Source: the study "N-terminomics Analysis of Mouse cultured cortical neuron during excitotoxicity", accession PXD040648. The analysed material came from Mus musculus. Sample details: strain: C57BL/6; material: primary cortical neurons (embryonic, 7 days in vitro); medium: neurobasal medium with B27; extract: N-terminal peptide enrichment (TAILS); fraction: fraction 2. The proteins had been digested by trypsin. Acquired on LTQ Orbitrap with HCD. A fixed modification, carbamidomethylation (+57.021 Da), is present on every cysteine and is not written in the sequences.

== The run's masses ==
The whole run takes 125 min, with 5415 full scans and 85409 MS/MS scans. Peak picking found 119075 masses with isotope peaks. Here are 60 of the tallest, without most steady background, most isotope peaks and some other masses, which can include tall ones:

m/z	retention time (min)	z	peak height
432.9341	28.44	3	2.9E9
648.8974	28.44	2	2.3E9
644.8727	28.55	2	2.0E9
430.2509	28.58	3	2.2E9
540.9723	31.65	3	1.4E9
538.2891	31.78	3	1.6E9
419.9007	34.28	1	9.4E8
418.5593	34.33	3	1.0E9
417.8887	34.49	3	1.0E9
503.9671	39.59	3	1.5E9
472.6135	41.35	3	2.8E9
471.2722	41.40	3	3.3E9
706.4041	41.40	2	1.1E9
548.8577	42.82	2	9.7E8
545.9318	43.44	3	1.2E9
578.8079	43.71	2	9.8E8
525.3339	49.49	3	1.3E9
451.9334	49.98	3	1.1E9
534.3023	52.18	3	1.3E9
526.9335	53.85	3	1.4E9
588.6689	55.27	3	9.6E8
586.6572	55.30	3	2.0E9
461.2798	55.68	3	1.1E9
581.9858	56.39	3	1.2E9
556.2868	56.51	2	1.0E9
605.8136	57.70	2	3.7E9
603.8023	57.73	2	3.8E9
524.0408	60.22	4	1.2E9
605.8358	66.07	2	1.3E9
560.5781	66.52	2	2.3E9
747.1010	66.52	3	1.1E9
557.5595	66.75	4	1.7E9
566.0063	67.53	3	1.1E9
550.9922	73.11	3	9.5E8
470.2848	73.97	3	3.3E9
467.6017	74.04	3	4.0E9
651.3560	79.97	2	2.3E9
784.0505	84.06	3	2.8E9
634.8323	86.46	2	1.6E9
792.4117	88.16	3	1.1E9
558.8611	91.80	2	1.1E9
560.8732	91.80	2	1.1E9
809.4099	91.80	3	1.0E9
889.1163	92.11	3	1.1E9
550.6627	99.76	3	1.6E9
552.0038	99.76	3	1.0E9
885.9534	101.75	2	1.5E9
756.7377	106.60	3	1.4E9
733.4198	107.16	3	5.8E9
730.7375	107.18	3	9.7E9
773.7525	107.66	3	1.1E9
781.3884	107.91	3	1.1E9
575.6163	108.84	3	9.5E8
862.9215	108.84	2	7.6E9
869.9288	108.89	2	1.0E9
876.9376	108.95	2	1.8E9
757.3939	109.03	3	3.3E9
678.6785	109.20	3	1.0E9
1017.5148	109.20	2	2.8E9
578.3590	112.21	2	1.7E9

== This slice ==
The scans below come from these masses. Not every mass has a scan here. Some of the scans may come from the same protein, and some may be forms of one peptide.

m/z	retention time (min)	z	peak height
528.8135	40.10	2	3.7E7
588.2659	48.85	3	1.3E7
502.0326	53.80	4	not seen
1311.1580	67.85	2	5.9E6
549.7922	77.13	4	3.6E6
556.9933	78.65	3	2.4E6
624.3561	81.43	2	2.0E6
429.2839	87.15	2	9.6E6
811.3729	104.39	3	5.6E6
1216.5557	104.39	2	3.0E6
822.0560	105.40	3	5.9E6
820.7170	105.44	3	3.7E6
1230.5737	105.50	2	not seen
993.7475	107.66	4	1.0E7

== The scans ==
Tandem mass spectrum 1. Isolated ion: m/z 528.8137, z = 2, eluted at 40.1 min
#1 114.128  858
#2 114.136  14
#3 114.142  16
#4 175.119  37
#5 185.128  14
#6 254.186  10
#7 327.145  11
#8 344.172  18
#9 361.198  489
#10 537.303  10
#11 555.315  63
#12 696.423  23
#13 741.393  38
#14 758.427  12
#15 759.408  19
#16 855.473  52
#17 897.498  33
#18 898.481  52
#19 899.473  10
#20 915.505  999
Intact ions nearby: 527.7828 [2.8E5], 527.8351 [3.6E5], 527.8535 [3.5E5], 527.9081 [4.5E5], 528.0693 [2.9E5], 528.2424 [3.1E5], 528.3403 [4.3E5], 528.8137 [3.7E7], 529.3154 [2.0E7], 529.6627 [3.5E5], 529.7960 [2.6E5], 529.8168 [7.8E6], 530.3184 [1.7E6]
Plausible peptides:
1. [Dimethyl]-IPK[Dimethyl]SVDWR - 0.40
2. other - 0.60
Source protein: Procathepsin L (Ctsl, P06797), if the peptide is right
Labelled peaks: 114.13 a1+; 175.12 y1+; 254.19 int PK[Dimethyl]; 344.17 y2-NH3+; 361.20 y2+; 555.32 int PK[Dimethyl]SVD; 696.42 b6+; 741.39 int PK[Dimethyl]SVDW; 897.50 y7-H2O+; 898.48 y7-NH3+; 915.51 y7+

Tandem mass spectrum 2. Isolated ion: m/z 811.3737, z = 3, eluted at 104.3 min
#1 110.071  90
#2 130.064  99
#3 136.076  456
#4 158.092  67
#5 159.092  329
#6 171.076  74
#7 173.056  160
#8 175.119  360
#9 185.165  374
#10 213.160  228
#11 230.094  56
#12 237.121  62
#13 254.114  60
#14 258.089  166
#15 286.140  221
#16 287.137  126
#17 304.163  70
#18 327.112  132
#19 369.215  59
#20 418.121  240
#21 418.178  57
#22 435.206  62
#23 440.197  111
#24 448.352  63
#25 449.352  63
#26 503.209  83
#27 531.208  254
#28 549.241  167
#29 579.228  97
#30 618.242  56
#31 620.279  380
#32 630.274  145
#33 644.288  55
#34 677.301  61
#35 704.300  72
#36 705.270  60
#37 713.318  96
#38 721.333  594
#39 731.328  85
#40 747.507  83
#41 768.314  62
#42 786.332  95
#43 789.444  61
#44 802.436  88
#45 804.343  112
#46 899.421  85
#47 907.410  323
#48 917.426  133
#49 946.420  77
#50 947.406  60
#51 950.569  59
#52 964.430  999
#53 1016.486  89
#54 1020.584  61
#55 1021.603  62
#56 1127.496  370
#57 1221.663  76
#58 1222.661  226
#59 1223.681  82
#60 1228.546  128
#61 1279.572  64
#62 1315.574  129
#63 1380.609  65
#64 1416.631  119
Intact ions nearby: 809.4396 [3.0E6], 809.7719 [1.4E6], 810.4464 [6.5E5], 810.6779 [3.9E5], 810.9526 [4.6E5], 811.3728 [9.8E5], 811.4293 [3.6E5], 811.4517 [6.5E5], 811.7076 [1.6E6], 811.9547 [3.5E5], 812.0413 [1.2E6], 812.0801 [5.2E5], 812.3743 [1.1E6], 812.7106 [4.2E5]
Plausible peptides:
1. LVSSPCCIVTSTYGWTANMER - 0.99
Source protein: Heat shock protein HSP 90-beta (Hsp90ab1, P11499)
Labelled peaks: 136.08 imm Y; 158.09 y1-NH3+; 159.09 imm W; 175.12 y1+; 185.17 a2+; 213.16 b2+; 287.14 y2-NH3+; 304.16 y2+; 369.22 b4-H2O+; 418.12 int PCC; 418.18 y3-NH3+; 435.21 y3+; 531.21 int PCCI; 549.24 y4+; 620.28 y5+; 630.27 int PCCIV; 704.30 y6-NH3+; 721.33 y6+; 731.33 int PCCIVT; 786.33 b7-H2O+; 804.34 b7+; 899.42 b8-H2O+; 907.41 y7+; 917.43 b8+; 946.42 y8-H2O+; 947.41 y8-NH3+; 964.43 y8+; 1016.49 b9+; 1127.50 y9+; 1228.55 y10+; 1315.57 y11+; 1416.63 y12+

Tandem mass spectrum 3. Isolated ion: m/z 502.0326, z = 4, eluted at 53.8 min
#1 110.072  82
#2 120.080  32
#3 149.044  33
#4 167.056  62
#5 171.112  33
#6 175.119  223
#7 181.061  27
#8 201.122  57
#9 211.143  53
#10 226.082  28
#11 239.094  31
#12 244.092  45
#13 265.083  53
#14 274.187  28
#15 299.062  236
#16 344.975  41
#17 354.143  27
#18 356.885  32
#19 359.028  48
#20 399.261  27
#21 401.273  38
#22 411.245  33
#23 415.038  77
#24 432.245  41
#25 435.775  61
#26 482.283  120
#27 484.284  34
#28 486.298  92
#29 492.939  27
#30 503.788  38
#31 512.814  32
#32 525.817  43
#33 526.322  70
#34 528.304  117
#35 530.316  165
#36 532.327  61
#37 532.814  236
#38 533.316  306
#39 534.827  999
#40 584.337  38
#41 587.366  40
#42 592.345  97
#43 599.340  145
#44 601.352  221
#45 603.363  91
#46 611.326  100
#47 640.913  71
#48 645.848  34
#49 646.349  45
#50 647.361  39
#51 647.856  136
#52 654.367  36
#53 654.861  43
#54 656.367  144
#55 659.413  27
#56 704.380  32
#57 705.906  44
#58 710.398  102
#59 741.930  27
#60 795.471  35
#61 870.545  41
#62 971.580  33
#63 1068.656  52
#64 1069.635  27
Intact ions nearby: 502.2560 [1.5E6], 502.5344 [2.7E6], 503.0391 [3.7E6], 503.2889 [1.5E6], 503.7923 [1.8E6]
Plausible peptides:
1. [Dimethyl]-VLGTEAVQDPTK[Dimethyl]VEAHVR - 0.90
Source protein: U4/U6 small nuclear ribonucleoprotein Prp3 (Prpf3, Q922U1)
Labelled peaks: 110.07 imm H; 175.12 y1+; 274.19 y2+; 399.26 b4+; 411.25 y3+; 482.28 y4+; 484.28 y8++; 528.30 b5+; 532.81 y9++; 533.32 y9++ isotope; 599.34 b6+; 611.33 y5+; 645.85 y11-NH3++; 646.35 y11-NH3++ isotope; 710.40 y6+

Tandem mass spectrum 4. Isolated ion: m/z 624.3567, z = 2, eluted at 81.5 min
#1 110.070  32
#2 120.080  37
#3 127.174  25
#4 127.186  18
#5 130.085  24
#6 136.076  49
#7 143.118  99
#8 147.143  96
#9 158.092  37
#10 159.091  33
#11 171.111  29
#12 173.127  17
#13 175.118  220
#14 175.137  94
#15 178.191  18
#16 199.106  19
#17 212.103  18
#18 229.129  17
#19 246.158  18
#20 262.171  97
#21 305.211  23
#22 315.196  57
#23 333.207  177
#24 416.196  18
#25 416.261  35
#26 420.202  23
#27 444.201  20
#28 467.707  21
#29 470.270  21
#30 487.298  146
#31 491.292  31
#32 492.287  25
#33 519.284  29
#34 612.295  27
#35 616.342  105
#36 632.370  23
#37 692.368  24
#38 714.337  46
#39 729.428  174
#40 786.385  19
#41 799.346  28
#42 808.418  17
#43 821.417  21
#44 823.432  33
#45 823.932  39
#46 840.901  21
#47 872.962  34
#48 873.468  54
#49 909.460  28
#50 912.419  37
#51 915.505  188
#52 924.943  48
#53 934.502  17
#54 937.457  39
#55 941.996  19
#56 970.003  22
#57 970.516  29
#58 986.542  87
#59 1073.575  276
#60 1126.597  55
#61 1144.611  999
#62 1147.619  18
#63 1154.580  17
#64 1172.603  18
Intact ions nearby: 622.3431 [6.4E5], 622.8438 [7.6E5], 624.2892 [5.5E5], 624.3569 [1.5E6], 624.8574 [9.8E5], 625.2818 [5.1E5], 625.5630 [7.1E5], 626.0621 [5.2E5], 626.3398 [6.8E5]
Plausible peptides:
1. [Dimethyl:2H(4)]-AASAWLEAGLAR - 0.90
Source protein: Phosphatidylglycerophosphatase and protein-tyrosine phosphatase 1 (Ptpmt1, Q66GT5)
Labelled peaks: 143.12 int GL-CO; 147.14 a2+; 158.09 y1-NH3+; 159.09 imm W; 171.11 int GL; 175.12 y1+; 175.14 b2+; 229.13 y2-NH3+; 246.16 y2+; 262.17 b3+; 305.21 a4+; 315.20 b4-H2O+; 333.21 b4+; 416.20 int ASAW; 416.26 y4+; 470.27 y5-NH3+; 487.30 y5+; 491.29 a5+; 519.28 b5+; 616.34 y6+; 632.37 b6+; 729.43 y7+; 915.51 y8+; 986.54 y9+; 1126.60 y11-H2O+; 1144.61 y11+

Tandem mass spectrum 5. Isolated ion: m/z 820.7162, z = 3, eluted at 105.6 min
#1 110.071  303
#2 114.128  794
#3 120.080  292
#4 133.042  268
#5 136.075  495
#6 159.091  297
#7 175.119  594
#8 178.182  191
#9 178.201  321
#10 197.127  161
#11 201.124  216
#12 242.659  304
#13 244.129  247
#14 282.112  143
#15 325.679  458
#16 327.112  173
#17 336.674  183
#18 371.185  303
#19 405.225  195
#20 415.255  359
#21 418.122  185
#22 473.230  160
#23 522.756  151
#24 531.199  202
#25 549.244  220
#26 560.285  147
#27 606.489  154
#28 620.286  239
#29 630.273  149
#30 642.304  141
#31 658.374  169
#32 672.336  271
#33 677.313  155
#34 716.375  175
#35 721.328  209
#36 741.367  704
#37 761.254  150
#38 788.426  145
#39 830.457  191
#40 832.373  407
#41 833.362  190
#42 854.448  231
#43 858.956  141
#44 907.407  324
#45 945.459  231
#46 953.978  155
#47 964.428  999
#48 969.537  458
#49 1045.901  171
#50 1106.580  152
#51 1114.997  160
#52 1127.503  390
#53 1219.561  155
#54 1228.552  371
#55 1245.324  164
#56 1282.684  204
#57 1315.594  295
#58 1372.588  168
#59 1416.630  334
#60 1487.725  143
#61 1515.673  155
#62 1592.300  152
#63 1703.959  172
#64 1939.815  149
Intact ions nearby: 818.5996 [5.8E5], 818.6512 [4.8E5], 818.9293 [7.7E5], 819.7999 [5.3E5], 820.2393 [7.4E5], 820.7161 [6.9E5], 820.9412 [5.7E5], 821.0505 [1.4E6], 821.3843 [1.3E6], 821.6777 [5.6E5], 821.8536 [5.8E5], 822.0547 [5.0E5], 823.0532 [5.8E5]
Compared with scan 2, the neutral mass is about 28.03 Da heavier. The peaks in common include scan 2's y5+, y6+, y7+, y8+, y9+, y10+, y11+ and y12+. Shifted by that mass: that scan's b7+ to 832.37, b8+ to 945.46.
Plausible peptides:
1. [Dimethyl]-LVSSPCCIVTSTYGWTANMER - 0.90
Source protein: Heat shock protein HSP 90-beta (Hsp90ab1, P11499)
Labelled peaks: 114.13 a1+; 133.04 imm C(cam); 136.08 imm Y; 159.09 imm W; 175.12 y1+; 201.12 int VT; 415.26 b4+; 418.12 int PCC; 549.24 y4+; 620.29 y5+; 630.27 int PCCIV; 672.34 b6+; 721.33 y6+; 832.37 b7+; 907.41 y7+; 945.46 b8+; 964.43 y8+; 1127.50 y9+; 1228.55 y10+; 1315.59 y11+; 1416.63 y12+; 1515.67 y13+

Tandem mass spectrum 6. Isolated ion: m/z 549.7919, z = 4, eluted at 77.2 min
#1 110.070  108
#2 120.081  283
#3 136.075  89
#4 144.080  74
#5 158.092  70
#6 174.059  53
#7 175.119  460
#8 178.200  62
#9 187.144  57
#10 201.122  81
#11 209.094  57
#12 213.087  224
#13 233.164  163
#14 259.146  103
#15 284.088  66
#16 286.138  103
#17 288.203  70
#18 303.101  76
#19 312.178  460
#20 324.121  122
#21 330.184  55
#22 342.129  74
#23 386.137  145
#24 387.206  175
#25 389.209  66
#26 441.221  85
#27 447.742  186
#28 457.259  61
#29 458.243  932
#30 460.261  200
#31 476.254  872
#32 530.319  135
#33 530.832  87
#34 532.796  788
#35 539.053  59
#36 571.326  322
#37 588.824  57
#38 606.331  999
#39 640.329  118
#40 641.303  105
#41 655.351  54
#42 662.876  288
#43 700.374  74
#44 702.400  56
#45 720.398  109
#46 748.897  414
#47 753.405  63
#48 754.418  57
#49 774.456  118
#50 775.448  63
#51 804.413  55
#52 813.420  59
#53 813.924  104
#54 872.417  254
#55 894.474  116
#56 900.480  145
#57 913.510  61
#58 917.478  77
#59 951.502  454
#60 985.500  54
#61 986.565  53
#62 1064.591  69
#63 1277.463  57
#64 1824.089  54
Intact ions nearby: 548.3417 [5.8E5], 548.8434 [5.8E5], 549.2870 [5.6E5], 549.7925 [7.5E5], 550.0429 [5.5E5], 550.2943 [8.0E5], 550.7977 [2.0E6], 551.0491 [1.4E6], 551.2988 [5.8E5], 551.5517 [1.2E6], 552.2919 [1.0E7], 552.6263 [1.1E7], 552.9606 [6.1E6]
Plausible peptides:
1. [Dimethyl]-VMAGALEGDLFIGPK[Dimethyl]AEEHR - 0.45
2. [Dimethyl]-VMAGALEGDIFIGPK[Dimethyl]AEEHR - 0.45
Mass alone cannot separate the I and L versions.
Source protein: Beta-centractin (Actr1b, Q8R5C5) (or a close relative)
Labelled peaks, taking the likeliest candidate: 110.07 imm H; 120.08 imm F; 158.09 y1-NH3+; 175.12 y1+; 259.15 b2+; 286.14 int GDL; 312.18 y2+; 330.18 b3+; 387.21 b4+; 441.22 y3+; 447.74 y7++; 458.24 b5+; 476.25 y8++; 532.80 y9++; 571.33 b6+; 606.33 y10++; 641.30 y5+; 662.88 y11++; 700.37 b7+; 748.90 y13++; 804.41 y14-H2O++; 813.42 y14++; 813.92 y14++ isotope; 872.42 b9+; 894.47 y7+; 951.50 y8+; 985.50 b10+; 1064.59 y9+

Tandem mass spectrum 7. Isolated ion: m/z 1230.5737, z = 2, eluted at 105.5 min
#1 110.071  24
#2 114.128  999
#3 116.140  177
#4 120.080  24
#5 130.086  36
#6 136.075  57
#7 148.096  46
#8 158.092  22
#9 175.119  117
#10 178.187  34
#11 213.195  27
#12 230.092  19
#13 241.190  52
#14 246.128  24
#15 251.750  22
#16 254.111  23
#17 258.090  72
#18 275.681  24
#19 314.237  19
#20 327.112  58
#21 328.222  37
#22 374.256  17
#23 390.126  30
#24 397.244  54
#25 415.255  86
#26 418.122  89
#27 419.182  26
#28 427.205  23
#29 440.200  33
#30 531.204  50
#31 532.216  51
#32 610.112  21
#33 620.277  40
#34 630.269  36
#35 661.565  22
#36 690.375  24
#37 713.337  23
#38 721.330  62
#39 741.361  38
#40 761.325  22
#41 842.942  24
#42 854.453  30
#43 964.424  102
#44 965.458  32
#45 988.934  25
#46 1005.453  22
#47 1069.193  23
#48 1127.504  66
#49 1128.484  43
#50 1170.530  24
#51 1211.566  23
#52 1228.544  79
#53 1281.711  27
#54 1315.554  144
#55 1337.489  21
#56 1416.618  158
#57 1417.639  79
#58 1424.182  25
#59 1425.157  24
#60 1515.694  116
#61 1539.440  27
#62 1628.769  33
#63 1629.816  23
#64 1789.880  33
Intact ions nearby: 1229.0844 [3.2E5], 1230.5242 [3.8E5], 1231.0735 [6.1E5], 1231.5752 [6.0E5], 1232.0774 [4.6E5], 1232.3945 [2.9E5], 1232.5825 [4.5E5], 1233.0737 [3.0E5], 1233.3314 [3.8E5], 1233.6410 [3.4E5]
The same neutral mass as scan 5, at another charge and at about the same time. Shared peaks include scan 5's y1+, y5+, y6+, y8+, y9+, y10+, y12+ and y13+.
Plausible peptides:
1. [Dimethyl]-LVSSPCCIVTSTYGWTANMER - 0.90
Source protein: Heat shock protein HSP 90-beta (Hsp90ab1, P11499)
Labelled peaks: 114.13 a1+; 136.08 imm Y; 158.09 y1-NH3+; 175.12 y1+; 213.20 a2+; 241.19 b2+; 258.09 int PC; 328.22 b3+; 397.24 b4-H2O+; 415.26 b4+; 418.12 int PCC; 531.20 int PCCI; 532.22 y4-NH3+; 620.28 y5+; 630.27 int PCCIV; 721.33 y6+; 964.42 y8+; 1127.50 y9+; 1228.54 y10+; 1315.55 y11+; 1416.62 y12+; 1515.69 y13+; 1628.77 y14+

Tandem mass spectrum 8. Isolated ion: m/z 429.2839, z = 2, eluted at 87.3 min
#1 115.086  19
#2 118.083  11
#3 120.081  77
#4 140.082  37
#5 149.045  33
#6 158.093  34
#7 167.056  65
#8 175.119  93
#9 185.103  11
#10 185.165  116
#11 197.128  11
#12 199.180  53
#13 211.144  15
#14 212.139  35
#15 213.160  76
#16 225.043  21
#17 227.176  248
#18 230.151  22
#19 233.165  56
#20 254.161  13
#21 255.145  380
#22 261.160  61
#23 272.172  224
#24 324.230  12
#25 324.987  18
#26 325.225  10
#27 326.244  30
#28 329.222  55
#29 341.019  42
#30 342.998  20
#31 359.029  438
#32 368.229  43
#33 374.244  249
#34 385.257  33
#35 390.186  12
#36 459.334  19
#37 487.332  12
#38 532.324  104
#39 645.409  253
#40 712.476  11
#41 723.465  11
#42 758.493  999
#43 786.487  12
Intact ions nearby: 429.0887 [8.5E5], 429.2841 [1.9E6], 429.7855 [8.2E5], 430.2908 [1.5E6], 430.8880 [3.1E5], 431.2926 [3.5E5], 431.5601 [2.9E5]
Plausible peptides:
1. [Dimethyl]-ALLFIPR - 0.90
Source protein: Heat shock protein HSP 90-beta (Hsp90ab1, P11499) (or a close relative)
Labelled peaks: 120.08 imm F; 158.09 y1-NH3+; 175.12 y1+; 185.17 a2+; 199.18 int LL-CO; 211.14 int IP; 213.16 b2+; 227.18 int LL; 233.17 int LF-CO; 254.16 y2-H2O+; 255.15 y2-NH3+; 261.16 int LF; 272.17 y2+; 326.24 b3+; 368.23 y3-NH3+; 374.24 int LLF; 385.26 y3+; 487.33 int LLFI; 532.32 y4+; 645.41 y5+; 758.49 y6+

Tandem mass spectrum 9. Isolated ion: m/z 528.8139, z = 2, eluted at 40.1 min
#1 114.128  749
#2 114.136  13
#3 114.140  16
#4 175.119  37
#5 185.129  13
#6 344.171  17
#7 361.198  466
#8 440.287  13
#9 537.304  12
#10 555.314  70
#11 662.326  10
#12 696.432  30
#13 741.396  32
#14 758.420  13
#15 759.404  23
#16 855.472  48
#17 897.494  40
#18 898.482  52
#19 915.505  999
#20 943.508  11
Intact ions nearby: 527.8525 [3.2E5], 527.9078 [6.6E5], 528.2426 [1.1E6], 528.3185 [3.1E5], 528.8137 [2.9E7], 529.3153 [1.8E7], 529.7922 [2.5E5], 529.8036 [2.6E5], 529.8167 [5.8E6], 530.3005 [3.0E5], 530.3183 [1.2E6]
Plausible peptides:
1. [Dimethyl]-IPK[Dimethyl]SVDWR - 0.90
Source protein: Procathepsin L (Ctsl, P06797)
Labelled peaks: 114.13 a1+; 175.12 y1+; 344.17 y2-NH3+; 361.20 y2+; 440.29 int PK[Dimethyl]SV; 555.31 int PK[Dimethyl]SVD; 662.33 y5+; 696.43 b6+; 741.40 int PK[Dimethyl]SVDW; 897.49 y7-H2O+; 898.48 y7-NH3+; 915.51 y7+

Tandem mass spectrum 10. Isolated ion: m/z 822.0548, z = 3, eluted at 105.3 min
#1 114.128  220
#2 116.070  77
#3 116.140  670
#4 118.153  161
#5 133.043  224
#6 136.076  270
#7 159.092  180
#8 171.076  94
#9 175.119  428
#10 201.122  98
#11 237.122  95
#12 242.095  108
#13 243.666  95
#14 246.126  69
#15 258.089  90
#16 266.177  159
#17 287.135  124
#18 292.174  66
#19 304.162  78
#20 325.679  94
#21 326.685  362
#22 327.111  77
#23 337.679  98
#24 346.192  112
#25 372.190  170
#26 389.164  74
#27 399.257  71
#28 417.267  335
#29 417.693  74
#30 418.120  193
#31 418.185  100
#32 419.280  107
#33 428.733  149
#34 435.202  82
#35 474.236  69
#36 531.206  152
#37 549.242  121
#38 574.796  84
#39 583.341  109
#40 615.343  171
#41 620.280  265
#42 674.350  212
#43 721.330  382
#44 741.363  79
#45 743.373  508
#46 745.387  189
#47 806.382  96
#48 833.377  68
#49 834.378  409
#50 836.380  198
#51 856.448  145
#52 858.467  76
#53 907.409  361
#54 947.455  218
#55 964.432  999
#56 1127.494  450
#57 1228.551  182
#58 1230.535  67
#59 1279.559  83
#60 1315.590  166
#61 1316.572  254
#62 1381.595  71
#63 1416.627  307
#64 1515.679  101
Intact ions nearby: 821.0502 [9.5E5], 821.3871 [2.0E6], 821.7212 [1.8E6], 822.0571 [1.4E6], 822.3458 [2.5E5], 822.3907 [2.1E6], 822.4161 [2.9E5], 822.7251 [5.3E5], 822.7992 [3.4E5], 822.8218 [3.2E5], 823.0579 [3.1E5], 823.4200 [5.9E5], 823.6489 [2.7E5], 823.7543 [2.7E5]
Compared with scan 2, the neutral mass is about 32.04 Da heavier. The peaks in common include scan 2's y4+, y5+, y6+, y7+, y8+, y9+, y10+ and y12+.
Plausible peptides:
1. [Dimethyl:2H(4)]-LVSSPCCIVTSTYGWTANMER - 0.90
Source protein: Heat shock protein HSP 90-beta (Hsp90ab1, P11499)
Labelled peaks: 118.15 a1+; 133.04 imm C(cam); 136.08 imm Y; 159.09 imm W; 175.12 y1+; 201.12 int VT; 258.09 int PC; 287.14 y2-NH3+; 304.16 y2+; 418.12 int PCC; 419.28 b4+; 435.20 y3+; 474.24 int CIVT; 531.21 int PCCI; 549.24 y4+; 620.28 y5+; 721.33 y6+; 806.38 y14-NH3++; 907.41 y7+; 964.43 y8+; 1127.49 y9+; 1228.55 y10+; 1416.63 y12+; 1515.68 y13+

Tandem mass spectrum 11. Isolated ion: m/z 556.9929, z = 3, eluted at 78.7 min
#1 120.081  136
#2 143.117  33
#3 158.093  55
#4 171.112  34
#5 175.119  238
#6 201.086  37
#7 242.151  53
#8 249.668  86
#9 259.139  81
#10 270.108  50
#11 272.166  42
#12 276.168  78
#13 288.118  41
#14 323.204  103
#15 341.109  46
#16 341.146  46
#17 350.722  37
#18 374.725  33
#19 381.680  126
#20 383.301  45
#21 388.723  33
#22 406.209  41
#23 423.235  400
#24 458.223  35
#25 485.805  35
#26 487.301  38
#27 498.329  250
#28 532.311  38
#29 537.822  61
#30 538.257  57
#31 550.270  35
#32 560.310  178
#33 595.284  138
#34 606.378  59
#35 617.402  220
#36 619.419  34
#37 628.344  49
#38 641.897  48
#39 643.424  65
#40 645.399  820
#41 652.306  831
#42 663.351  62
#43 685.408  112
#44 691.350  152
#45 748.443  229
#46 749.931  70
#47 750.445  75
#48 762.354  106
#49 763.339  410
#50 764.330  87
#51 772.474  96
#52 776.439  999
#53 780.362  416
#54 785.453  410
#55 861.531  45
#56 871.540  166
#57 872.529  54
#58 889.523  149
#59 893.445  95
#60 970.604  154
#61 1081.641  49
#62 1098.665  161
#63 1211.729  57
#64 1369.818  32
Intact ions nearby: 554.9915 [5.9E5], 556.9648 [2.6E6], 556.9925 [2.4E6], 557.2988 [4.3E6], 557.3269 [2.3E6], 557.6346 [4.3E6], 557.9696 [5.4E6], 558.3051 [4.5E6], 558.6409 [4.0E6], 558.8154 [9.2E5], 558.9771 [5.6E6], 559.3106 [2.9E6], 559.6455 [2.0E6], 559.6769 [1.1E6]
Plausible peptides:
1. [Dimethyl]-AAESALQVVEK[Dimethyl]LQAR - 0.90
Source protein: Elongin-A (Eloa, Q8CB77)
Labelled peaks: 143.12 a2+; 158.09 y1-NH3+; 171.11 b2+; 175.12 y1+; 270.11 int AES-H2O; 288.12 int AES; 458.22 b5+; 485.81 y8++; 487.30 y4+; 498.33 int VEK[Dimethyl]L; 606.38 y10++; 641.90 y11++; 643.42 y5+; 685.41 y12++; 749.93 y13++; 772.47 y6+; 776.44 y14-H2O++; 785.45 y14++; 871.54 y7+; 970.60 y8+; 1081.64 y9-NH3+; 1098.67 y9+; 1369.82 y12+

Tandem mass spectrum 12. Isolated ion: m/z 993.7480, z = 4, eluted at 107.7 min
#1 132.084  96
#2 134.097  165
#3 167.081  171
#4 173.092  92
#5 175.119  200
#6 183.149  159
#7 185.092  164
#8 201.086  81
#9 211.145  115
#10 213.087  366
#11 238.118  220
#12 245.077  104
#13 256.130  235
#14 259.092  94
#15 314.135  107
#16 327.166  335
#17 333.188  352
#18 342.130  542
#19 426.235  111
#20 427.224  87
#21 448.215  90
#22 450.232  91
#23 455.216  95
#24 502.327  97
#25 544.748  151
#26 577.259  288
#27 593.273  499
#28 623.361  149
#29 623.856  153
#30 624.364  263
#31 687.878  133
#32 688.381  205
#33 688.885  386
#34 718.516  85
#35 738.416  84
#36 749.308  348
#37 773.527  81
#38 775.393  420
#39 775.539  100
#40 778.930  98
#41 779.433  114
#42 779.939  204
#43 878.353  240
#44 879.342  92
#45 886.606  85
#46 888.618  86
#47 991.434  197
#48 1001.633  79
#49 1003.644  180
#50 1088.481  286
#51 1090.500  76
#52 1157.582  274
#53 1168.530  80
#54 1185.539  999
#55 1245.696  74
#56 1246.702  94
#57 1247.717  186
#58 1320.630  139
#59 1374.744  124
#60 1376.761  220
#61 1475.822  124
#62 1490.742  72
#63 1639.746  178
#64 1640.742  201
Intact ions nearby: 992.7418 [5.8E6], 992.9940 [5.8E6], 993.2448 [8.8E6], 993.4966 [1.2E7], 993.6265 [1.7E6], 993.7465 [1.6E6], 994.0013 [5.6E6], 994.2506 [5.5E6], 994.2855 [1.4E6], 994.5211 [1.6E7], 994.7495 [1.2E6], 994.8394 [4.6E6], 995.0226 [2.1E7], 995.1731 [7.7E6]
Plausible peptides:
1. [Dimethyl:2H(4)]-MIK[Dimethyl:2H(4)]LGLGIDEDEVTAEEPSAAVPDEIPPLEGDEDASR - 0.40
2. other - 0.60
Source protein: Heat shock protein HSP 90-beta (Hsp90ab1, P11499), if the peptide is right
Labelled peaks: 175.12 y1+; 238.12 int PSA-H2O; 256.13 int PSA; 314.14 int EPS; 327.17 int PSAA; 333.19 y3+; 342.13 int PDE; 426.24 int PSAAV; 448.22 y4+; 455.22 int PDEI; 544.75 y10++; 577.26 y5+; 593.27 y11++; 749.31 y7+; 878.35 y8+; 991.43 y9+; 1088.48 y10+; 1185.54 y11+; 1639.75 y15+; 1640.74 y15+ isotope

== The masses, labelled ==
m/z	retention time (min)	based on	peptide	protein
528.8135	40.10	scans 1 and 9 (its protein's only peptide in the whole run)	[Dimethyl]-IPK[Dimethyl]SVDWR	Ctsl (rests on one peptide)
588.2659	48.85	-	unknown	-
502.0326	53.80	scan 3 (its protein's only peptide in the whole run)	[Dimethyl]-VLGTEAVQDPTK[Dimethyl]VEAHVR	Prpf3 (rests on one peptide)
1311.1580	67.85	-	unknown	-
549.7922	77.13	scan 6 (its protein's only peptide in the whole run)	[Dimethyl]-VMAGALEGDLFIGPK[Dimethyl]AEEHR (I or L uncertain)	Actr1b (or a close relative) (rests on one peptide)
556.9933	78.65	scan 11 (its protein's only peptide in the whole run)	[Dimethyl]-AAESALQVVEK[Dimethyl]LQAR	Eloa (rests on one peptide)
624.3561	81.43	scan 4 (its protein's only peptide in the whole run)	[Dimethyl:2H(4)]-AASAWLEAGLAR	Ptpmt1 (rests on one peptide)
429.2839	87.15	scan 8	[Dimethyl]-ALLFIPR	Hsp90ab1 (or a close relative)
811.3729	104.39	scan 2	LVSSPCCIVTSTYGWTANMER	Hsp90ab1
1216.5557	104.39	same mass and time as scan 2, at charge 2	LVSSPCCIVTSTYGWTANMER	Hsp90ab1
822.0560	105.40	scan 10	[Dimethyl:2H(4)]-LVSSPCCIVTSTYGWTANMER	Hsp90ab1
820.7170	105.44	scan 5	[Dimethyl]-LVSSPCCIVTSTYGWTANMER	Hsp90ab1
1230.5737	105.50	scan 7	[Dimethyl]-LVSSPCCIVTSTYGWTANMER	Hsp90ab1
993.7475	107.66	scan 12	[Dimethyl:2H(4)]-MIK[Dimethyl:2H(4)]LGLGIDEDEVTAEEPSAAVPDEIPPLEGDEDASR (only a guess)	Hsp90ab1, if the peptide is right

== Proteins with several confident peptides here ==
- Scans 2, 5, 7, 8 and 10: 2 peptides of Heat shock protein HSP 90-beta (Hsp90ab1, P11499). These scans cover residues 331-337 and 584-604 of its 724 residues. 1 of the peptides could also come from a close relative. Scan 12 may belong here too.